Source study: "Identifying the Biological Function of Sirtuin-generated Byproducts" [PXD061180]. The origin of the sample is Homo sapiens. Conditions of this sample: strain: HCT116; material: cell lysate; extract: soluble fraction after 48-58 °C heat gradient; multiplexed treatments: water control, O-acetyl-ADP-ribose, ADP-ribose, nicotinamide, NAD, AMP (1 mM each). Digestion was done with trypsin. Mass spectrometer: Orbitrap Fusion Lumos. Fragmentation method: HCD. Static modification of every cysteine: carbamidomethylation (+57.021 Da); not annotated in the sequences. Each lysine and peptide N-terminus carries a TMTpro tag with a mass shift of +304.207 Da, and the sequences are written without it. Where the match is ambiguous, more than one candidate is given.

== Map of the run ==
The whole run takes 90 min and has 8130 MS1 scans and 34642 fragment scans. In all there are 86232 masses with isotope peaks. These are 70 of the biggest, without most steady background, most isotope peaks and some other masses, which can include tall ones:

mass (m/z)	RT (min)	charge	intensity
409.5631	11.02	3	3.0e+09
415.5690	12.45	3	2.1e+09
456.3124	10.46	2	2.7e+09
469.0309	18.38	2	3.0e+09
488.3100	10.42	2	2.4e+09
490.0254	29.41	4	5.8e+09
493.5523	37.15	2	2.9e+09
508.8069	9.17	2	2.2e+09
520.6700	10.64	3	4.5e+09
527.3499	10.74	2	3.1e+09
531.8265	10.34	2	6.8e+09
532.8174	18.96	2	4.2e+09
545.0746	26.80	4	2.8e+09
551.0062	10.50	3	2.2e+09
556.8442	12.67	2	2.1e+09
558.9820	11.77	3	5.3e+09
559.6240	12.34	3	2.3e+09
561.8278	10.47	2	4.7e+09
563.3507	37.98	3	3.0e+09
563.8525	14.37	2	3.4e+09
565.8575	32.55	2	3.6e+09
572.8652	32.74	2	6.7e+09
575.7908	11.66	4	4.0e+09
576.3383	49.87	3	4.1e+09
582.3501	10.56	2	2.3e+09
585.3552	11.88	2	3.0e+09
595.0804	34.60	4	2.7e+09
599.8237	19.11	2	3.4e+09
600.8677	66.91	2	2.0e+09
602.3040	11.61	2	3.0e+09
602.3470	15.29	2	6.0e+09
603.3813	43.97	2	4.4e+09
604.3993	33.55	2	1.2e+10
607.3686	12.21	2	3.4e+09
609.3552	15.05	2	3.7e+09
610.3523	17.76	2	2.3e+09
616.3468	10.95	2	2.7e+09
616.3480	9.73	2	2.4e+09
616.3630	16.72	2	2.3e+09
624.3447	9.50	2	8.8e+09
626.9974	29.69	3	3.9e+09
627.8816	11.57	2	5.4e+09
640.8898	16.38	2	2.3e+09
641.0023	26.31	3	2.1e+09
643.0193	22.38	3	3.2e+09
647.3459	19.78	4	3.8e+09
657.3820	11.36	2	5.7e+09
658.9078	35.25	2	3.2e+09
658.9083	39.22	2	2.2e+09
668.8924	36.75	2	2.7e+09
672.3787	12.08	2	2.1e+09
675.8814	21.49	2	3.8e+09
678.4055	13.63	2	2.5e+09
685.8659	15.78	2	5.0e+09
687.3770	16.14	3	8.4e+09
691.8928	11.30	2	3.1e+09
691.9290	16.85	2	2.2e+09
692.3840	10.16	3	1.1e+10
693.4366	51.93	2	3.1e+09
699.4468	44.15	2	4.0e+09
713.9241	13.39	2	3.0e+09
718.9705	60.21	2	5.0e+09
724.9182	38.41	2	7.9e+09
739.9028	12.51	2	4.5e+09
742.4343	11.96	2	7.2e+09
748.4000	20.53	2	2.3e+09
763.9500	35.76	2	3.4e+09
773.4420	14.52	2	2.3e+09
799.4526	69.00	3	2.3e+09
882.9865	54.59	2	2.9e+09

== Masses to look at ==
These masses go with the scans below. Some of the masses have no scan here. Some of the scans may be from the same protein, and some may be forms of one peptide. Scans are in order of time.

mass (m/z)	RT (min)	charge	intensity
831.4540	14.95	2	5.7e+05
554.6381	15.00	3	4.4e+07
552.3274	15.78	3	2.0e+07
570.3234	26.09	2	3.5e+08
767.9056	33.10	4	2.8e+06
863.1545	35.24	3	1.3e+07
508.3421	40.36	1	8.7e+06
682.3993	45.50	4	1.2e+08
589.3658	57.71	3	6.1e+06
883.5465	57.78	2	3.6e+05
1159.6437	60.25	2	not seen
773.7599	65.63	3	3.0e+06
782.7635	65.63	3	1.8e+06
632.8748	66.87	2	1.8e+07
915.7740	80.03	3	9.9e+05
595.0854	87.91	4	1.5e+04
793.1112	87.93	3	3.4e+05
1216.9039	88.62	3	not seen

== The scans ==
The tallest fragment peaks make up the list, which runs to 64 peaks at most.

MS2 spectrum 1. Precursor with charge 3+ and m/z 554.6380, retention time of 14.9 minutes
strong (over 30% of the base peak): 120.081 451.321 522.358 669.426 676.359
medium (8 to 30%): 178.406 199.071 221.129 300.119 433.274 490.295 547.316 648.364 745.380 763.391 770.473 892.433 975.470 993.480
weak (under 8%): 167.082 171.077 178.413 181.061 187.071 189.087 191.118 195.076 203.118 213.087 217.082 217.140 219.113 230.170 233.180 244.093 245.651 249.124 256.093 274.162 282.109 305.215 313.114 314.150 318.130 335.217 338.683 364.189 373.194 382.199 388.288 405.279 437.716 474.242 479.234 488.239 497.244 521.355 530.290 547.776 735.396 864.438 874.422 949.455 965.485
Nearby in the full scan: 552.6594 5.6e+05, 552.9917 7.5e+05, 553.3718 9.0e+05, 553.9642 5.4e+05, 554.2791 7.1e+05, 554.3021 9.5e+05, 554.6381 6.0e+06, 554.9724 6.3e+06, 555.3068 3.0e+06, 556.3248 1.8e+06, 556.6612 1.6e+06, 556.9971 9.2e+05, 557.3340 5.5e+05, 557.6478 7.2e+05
Putative peptide: QGGESETFAK (99%)
Protein: Mothers against decapentaplegic homolog 4 (SMAD4, Q13485)
Ion assignments:
451.321  y1
522.358  y2
669.426  y3
335.217  y3^2+
770.473  y4
433.274  b1
490.295  b2
547.316  b3
676.359  b4
763.391  b5
892.433  b6
993.480  b7
530.290  b3-17
745.380  b5-18
874.422  b6-18
975.470  b7-18
405.279  a1
648.364  a4
735.396  a5
864.438  a6
965.485  a7
187.071  internal GE
189.087  internal ES-28
191.118  internal FA-28
199.071  internal ES-18
217.082  internal ES
219.113  internal FA
221.129  internal TF-28
244.093  internal GGE
249.124  internal TF
300.119  internal SET-18
318.130  internal SET
120.081  imm F
305.215  cleaved tag

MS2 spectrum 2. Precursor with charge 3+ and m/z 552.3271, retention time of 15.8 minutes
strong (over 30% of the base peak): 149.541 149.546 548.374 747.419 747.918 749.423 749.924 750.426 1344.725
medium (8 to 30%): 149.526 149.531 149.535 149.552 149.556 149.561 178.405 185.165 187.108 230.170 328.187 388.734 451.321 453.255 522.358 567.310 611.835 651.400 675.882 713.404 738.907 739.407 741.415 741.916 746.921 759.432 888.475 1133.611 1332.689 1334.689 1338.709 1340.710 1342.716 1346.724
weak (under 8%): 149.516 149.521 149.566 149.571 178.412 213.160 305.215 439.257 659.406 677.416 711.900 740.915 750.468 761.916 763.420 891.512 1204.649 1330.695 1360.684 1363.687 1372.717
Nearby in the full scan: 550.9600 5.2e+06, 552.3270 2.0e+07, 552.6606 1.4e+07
Putative peptide: SLRDEVEAK (75%)
Protein: Kinesin-1 heavy chain (KIF5B, P33176), if the peptide is right
Ion assignments:
451.321  y1
522.358  y2
651.400  y3
750.468  y4
388.734  b4^2+
453.255  b5^2+
1133.611  b7
567.310  b7^2+
1204.649  b8
759.432  b4-17
888.475  b5-17
305.215  cleaved tag

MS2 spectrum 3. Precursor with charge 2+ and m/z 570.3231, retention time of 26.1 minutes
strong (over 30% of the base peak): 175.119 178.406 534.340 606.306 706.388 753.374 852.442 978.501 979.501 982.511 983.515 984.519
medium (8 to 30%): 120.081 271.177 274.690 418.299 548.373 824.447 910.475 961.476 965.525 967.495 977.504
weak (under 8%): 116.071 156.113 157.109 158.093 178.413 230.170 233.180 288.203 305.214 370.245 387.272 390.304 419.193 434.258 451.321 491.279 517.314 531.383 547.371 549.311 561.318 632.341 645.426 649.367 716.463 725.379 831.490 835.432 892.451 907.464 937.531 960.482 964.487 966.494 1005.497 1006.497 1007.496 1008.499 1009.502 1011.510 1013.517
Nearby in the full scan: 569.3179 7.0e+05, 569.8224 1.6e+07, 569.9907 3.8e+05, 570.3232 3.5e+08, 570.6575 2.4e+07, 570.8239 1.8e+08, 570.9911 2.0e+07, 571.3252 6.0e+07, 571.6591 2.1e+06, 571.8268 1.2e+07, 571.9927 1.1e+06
Putative peptide: EGDFVLR (99%)
Protein: Calpain-1 catalytic subunit (CAPN1, P07384)
Ion assignments:
175.119  y1
288.203  y2
387.272  y3
534.340  y4
649.367  y5
706.388  y6
434.258  b1
491.279  b2
606.306  b3
753.374  b4
852.442  b5
965.525  b6
157.109  y1-18
158.093  y1-17
271.177  y2-17
370.245  y3-17
517.314  y4-17
632.341  y5-17
725.379  a4
824.447  a5
937.531  a6
561.318  parent-18^2+
419.193  internal GDFV
120.081  imm F
305.214  cleaved tag

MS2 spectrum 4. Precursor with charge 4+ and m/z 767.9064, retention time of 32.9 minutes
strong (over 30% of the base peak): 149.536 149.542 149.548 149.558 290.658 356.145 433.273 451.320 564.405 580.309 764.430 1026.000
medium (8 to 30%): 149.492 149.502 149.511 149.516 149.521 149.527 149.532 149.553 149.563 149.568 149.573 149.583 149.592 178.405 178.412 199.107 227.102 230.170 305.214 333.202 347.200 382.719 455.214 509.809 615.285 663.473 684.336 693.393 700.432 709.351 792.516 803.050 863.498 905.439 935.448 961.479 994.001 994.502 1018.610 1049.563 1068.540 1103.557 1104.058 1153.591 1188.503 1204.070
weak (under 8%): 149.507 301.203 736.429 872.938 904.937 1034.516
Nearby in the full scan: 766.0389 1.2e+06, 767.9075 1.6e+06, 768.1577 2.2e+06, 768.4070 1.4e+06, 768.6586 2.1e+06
Putative peptide: QM[+15.9949]IAVADENQNHHLEPEEVLK (99%)
Protein: 45 kDa calcium-binding protein (SDF4, Q9BRK5)
Ion assignments:
451.320  y1
564.405  y2
663.473  y3
792.516  y4
1018.610  y6
509.809  y6^2+
1103.557  y16^2+
433.273  b1
580.309  b2
693.393  b3
764.430  b4
863.498  b5
1049.563  b7
904.937  b13^2+
961.479  b14^2+
1026.000  b15^2+
684.336  b15^3+
700.432  b4-64
356.145  internal EPE
455.214  internal PEEV
305.214  cleaved tag
905.439  b13^2+ M+1
1104.058  y16^2+ M+1

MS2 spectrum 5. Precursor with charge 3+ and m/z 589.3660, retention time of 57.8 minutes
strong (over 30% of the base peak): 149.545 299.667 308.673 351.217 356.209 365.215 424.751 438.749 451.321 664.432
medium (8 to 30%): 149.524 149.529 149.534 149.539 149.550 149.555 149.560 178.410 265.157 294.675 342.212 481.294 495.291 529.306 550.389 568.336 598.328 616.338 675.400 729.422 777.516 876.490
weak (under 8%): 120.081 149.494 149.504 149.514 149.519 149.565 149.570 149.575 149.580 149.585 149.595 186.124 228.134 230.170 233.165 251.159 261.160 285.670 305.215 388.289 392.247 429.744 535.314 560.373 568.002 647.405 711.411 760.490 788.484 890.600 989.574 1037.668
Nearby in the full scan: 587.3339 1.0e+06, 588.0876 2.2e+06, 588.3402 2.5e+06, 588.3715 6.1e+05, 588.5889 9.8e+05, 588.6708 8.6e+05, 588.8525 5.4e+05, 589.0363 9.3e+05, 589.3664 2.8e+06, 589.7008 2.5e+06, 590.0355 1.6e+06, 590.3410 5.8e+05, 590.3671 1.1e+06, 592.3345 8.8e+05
Putative peptide: SHSIFLINVK (99%)
Protein: Kinesin-1 heavy chain (KIF5B, P33176)
Ion assignments:
451.321  y1
550.389  y2
664.432  y3
777.516  y4
890.600  y5
1037.668  y6
392.247  b1
529.306  b2
265.157  b2^2+
616.338  b3
308.673  b3^2+
729.422  b4
365.215  b4^2+
876.490  b5
438.749  b5^2+
989.574  b6
495.291  b6^2+
647.405  y3-17
760.490  y4-17
598.328  b3-18
299.667  b3-18^2+
711.411  b4-18
356.209  b4-18^2+
429.744  b5-18^2+
228.134  internal IN
233.165  internal IF-28
261.160  internal IF
120.081  imm F
305.215  cleaved tag

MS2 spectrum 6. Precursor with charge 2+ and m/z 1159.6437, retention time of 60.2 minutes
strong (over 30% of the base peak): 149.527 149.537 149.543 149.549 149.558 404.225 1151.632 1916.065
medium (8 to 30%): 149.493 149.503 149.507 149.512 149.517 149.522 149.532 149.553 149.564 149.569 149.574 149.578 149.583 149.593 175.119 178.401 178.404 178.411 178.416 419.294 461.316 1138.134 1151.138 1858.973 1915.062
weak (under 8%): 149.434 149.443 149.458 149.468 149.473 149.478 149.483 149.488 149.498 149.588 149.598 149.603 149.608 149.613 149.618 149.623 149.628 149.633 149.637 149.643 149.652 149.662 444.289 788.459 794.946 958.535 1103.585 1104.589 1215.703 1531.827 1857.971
Putative peptide: RPTELLSNPQFIVDGATR (90%)
Protein: Calpain-1 catalytic subunit (CAPN1, P07384)
Ion assignments:
175.119  y1
404.225  y4
1103.585  y10
1857.971  y17
461.316  b1
788.459  b4
1215.703  b8
1915.062  b14
1151.138  parent-17^2+
1104.589  y10 M+1

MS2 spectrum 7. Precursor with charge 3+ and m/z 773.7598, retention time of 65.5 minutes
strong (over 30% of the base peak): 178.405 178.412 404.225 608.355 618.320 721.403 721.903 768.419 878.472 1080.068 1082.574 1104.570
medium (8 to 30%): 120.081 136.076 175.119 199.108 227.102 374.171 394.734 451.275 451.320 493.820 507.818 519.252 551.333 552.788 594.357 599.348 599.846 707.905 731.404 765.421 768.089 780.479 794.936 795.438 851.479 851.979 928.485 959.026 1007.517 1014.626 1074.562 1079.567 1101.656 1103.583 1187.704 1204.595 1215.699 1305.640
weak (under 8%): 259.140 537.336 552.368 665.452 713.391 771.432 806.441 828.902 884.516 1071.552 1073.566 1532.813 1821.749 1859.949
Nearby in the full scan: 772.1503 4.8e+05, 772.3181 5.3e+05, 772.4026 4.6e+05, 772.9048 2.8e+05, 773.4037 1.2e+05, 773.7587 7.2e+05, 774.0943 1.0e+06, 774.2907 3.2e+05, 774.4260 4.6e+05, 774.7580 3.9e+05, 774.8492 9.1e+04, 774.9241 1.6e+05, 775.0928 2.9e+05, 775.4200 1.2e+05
Compared with scan 6, this peptide measures about 0.98 Da heavier. Recurring here: scan 6's b8, y1 and y4. Shifted by that mass: scan 6's y10 to 1104.570.
Putative peptide: RPTELLSNPQ[+0.9840]FIVDGATR (99%)
Protein: Calpain-1 catalytic subunit (CAPN1, P07384)
Ion assignments:
175.119  y1
404.225  y4
519.252  y5
618.320  y6
731.404  y7
878.472  y8
1007.517  y9
1104.570  y10
552.788  y10^2+
1305.640  y12
394.734  b4^2+
451.275  b5^2+
1014.626  b6
507.818  b6^2+
1101.656  b7
551.333  b7^2+
1215.699  b8
608.355  b8^2+
721.403  b10^2+
794.936  b11^2+
851.479  b12^2+
259.140  y2-17
713.391  y7-18
771.432  b4-17
884.516  b5-17
599.348  b8-18^2+
599.846  b8-17^2+
1187.704  a8
768.089  parent-17^3+
199.108  internal PT
227.102  internal PQ[+0.9840]
374.171  internal PQ[+0.9840]F
120.081  imm F
721.903  b10^2+ M+1
795.438  b11^2+ M+1
851.979  b12^2+ M+1

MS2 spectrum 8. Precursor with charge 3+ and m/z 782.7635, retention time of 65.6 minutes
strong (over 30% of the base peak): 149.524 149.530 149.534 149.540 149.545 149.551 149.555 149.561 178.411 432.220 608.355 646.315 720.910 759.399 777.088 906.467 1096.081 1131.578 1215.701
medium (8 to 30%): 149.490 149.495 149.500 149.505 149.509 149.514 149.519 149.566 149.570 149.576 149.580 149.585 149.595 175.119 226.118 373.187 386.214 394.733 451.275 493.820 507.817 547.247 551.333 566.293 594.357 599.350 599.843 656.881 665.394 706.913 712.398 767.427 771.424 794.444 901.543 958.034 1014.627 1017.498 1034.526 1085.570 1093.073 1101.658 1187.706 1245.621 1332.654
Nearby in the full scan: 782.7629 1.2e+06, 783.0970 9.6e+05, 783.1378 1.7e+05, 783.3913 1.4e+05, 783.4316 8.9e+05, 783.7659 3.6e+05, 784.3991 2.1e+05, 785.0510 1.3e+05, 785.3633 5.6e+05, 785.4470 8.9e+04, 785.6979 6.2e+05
Against scan 6, the neutral mass is about 28.00 Da heavier. Shared peaks include that scan's b8 and y1. Shifted by that mass: scan 6's y4 to 432.220, y10 to 1131.578.
Putative peptide: RPTELLSNPQFIVDGAT[+27.9949]R (85%)
Protein: Calpain-1 catalytic subunit (CAPN1, P07384)
Ion assignments:
175.119  y1
432.220  y4
547.247  y5
646.315  y6
759.399  y7
906.467  y8
1034.526  y9
1131.578  y10
566.293  y10^2+
1245.621  y11
1332.654  y12
394.733  b4^2+
901.543  b5
451.275  b5^2+
1014.627  b6
507.817  b6^2+
1101.658  b7
551.333  b7^2+
1215.701  b8
608.355  b8^2+
656.881  b9^2+
720.910  b10^2+
794.444  b11^2+
958.034  b14^2+
1017.498  y9-17
599.350  b8-18^2+
599.843  b8-17^2+
712.398  b10-17^2+
1187.706  a8
777.088  parent-17^3+
226.118  internal PQ
373.187  internal PQF

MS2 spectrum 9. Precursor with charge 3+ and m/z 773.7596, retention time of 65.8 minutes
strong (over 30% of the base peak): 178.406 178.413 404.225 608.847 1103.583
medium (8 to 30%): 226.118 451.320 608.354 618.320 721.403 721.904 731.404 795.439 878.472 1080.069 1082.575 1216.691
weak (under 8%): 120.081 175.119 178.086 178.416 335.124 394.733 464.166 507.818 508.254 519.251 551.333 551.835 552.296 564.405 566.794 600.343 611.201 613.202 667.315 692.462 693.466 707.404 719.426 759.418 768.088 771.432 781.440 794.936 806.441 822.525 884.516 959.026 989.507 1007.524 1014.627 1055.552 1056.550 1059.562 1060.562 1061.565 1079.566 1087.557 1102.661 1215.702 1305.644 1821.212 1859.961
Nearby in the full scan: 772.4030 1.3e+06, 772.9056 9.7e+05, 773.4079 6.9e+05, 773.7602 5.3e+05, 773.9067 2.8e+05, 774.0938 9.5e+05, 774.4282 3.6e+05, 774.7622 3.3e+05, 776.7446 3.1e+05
Same precursor as scan 7 and at about the same time. A modification may sit on another residue here, which would move the fragments between the two sites. The peaks in common include that scan's b11^2+, y1, y4, y5, y6, y7, y8 and y12.
Putative peptide: RPTELLSN[+0.9840]PQFIVDGATR (98%)
Protein: Calpain-1 catalytic subunit (CAPN1, P07384)
Ion assignments:
175.119  y1
404.225  y4
519.251  y5
618.320  y6
731.404  y7
878.472  y8
1103.583  y10
552.296  y10^2+
1305.644  y12
394.733  b4^2+
1014.627  b6
507.818  b6^2+
551.333  b7^2+
1216.691  b8
608.847  b8^2+
721.403  b10^2+
794.936  b11^2+
989.507  y9-17
771.432  b4-17
884.516  b5-17
768.088  parent-17^3+
226.118  internal PQ
120.081  imm F
551.835  b7^2+ M+1
721.904  b10^2+ M+1
795.439  b11^2+ M+1

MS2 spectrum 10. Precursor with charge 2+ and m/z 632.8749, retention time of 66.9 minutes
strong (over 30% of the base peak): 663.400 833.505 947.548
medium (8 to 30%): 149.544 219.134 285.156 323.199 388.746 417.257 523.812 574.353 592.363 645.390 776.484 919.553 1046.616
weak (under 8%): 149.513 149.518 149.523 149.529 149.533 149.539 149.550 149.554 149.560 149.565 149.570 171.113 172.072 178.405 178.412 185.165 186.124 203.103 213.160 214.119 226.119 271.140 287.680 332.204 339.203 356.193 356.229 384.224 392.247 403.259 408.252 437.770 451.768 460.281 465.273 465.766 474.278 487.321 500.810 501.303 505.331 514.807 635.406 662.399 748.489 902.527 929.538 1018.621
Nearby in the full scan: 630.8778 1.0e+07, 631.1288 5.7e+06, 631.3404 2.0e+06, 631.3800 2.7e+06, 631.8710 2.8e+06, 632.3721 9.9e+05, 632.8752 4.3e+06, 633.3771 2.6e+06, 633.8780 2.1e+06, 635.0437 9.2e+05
Putative peptide: SLSALGNVIS (99%)
Protein: Kinesin-1 heavy chain (KIF5B, P33176) (or a close relative)
Ion assignments:
219.134  y2
392.247  b1
505.331  b2
592.363  b3
663.400  b4
776.484  b5
833.505  b6
947.548  b7
1046.616  b8
487.321  b2-18
574.353  b3-18
645.390  b4-18
929.538  b7-18
635.406  a4
748.489  a5
919.553  a7
1018.621  a8
171.113  internal LG
172.072  internal GN
185.165  internal VI-28
186.124  internal NV-28
213.160  internal VI
214.119  internal NV
271.140  internal GNV
285.156  internal LGN
356.193  internal ALGN
384.224  internal LGNV

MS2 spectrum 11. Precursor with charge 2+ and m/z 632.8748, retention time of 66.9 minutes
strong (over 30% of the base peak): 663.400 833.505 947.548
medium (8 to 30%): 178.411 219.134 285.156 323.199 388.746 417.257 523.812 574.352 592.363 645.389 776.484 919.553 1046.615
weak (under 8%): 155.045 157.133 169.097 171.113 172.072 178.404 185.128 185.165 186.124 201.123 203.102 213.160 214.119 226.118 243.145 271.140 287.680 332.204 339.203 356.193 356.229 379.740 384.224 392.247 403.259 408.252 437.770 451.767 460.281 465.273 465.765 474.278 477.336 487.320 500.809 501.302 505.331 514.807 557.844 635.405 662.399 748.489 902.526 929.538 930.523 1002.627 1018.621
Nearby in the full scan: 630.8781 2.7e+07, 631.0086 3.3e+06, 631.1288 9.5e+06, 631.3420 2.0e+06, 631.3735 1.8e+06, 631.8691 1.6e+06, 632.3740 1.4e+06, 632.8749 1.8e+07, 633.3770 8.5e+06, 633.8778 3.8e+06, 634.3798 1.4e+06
Same precursor as scan 10 and at about the same time. Recurring here: that scan's b2, b3, b4, b5, b6, b7, b8 and y2.
Putative peptide: SLSALGNVIS (99%)
Protein: Kinesin-1 heavy chain (KIF5B, P33176) (or a close relative)
Ion assignments:
219.134  y2
392.247  b1
505.331  b2
592.363  b3
663.400  b4
776.484  b5
833.505  b6
947.548  b7
1046.615  b8
201.123  y2-18
487.320  b2-18
574.352  b3-18
645.389  b4-18
929.538  b7-18
930.523  b7-17
477.336  a2
635.405  a4
748.489  a5
919.553  a7
1018.621  a8
157.133  internal AL-28
171.113  internal LG
172.072  internal GN
185.128  internal AL
185.165  internal VI-28
186.124  internal NV-28
213.160  internal VI
214.119  internal NV
271.140  internal GNV
285.156  internal LGN
356.193  internal ALGN
384.224  internal LGNV

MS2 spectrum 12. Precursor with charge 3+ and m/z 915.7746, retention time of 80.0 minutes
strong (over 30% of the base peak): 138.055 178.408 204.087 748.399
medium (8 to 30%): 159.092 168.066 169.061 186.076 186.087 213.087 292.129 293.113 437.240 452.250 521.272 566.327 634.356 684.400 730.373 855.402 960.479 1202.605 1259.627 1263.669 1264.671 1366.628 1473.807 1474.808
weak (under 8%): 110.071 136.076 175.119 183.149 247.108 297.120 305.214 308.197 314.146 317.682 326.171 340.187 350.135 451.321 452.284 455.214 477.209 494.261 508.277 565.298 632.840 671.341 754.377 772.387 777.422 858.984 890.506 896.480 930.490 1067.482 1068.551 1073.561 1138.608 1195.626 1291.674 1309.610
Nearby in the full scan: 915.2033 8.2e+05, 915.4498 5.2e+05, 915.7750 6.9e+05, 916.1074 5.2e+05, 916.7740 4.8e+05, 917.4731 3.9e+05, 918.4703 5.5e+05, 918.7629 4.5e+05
Putative peptide: no peptide assigned

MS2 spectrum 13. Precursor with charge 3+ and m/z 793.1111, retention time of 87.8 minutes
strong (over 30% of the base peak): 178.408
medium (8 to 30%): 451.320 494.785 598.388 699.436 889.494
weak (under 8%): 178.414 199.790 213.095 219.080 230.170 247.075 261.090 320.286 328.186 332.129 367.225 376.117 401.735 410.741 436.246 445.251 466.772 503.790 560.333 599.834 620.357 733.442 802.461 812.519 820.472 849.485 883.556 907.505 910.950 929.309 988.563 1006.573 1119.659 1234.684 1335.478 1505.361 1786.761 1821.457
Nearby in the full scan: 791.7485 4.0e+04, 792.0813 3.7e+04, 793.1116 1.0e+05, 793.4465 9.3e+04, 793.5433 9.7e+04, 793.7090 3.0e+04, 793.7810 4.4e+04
Putative peptide: SIDISSVLDMEAITFK (99%)
Protein: Calpain-1 catalytic subunit (CAPN1, P07384)
Ion assignments:
451.320  y1
598.388  y2
699.436  y3
812.519  y4
883.556  y5
620.357  b3
733.442  b4
820.472  b5
907.505  b6
1006.573  b7
1119.659  b8
1234.684  b9
802.461  b5-18
889.494  b6-18
988.563  b7-18
328.186  internal VLD
332.129  internal MEA
376.117  internal DME

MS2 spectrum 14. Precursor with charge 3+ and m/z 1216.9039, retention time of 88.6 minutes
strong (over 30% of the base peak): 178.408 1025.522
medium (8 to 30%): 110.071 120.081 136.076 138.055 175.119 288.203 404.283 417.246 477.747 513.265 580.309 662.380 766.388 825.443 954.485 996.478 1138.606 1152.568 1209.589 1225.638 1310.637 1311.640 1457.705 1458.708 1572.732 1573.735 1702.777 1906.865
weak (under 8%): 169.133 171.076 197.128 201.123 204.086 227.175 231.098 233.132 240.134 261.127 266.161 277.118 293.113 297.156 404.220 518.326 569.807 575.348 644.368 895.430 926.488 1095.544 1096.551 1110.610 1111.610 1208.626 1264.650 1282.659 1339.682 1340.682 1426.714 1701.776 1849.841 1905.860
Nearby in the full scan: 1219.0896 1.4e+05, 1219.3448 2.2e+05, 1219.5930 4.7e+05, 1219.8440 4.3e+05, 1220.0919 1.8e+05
Putative peptide: VNGSYEALSGGSTSEGFEDFTGGVTEWYELR (99%)
Protein: Calpain-1 catalytic subunit (CAPN1, P07384)
Ion assignments:
175.119  y1
288.203  y2
417.246  y3
580.309  y4
766.388  y5
895.430  y6
996.478  y7
1095.544  y8
1152.568  y9
1209.589  y10
1310.637  y11
1457.705  y12
1572.732  y13
1701.776  y14
1905.860  y16
404.283  b1
518.326  b2
575.348  b3
662.380  b4
825.443  b5
954.485  b6
1025.522  b7
1138.606  b8
1225.638  b9
1282.659  b10
1339.682  b11
1426.714  b12
644.368  b4-18
1264.650  b10-18
926.488  a6
1110.610  a8
201.123  internal LS
231.098  internal TE
277.118  internal FE
293.113  internal YE
120.081  imm F
136.076  imm Y
1111.610  a8 M+1
1311.640  y11 M+1
1340.682  b11 M+1
1458.708  y12 M+1
1573.735  y13 M+1
1702.777  y14 M+1

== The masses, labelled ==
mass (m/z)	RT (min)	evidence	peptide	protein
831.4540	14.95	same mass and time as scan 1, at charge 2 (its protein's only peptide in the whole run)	QGGESETFAK	SMAD4 (rests on one peptide)
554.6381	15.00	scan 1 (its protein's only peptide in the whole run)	QGGESETFAK	SMAD4 (rests on one peptide)
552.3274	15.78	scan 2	SLRDEVEAK (uncertain)	KIF5B, if the peptide is right
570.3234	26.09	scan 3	EGDFVLR	CAPN1
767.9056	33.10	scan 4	QM[+15.9949]IAVADENQNHHLEPEEVLK	SDF4
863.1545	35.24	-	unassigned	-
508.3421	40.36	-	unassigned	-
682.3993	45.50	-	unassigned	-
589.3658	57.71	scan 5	SHSIFLINVK	KIF5B
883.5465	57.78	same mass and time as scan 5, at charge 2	SHSIFLINVK	KIF5B
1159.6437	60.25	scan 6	RPTELLSNPQFIVDGATR	CAPN1
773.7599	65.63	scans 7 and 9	RPTELLSNPQ[+0.9840]FIVDGATR	CAPN1
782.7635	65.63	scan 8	RPTELLSNPQFIVDGAT[+27.9949]R	CAPN1
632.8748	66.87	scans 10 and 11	SLSALGNVIS	KIF5B (or a close relative)
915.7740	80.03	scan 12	unassigned	-
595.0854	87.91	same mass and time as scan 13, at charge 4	SIDISSVLDMEAITFK	CAPN1
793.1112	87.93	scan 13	SIDISSVLDMEAITFK	CAPN1
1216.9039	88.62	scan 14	VNGSYEALSGGSTSEGFEDFTGGVTEWYELR	CAPN1

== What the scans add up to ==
- Scans 3, 6, 7, 8, 9, 13 and 14: 4 peptides of Calpain-1 catalytic subunit (CAPN1, P07384). These scans cover residues 87-104, 198-228, 251-266 and 506-512 of its 714 residues.
- Scans 5, 10 and 11: 2 peptides of Kinesin-1 heavy chain (KIF5B, P33176). These scans cover residues 204-213 and 257-266 of its 963 residues. 1 of the peptides could also come from a close relative. Scan 2 may belong here too.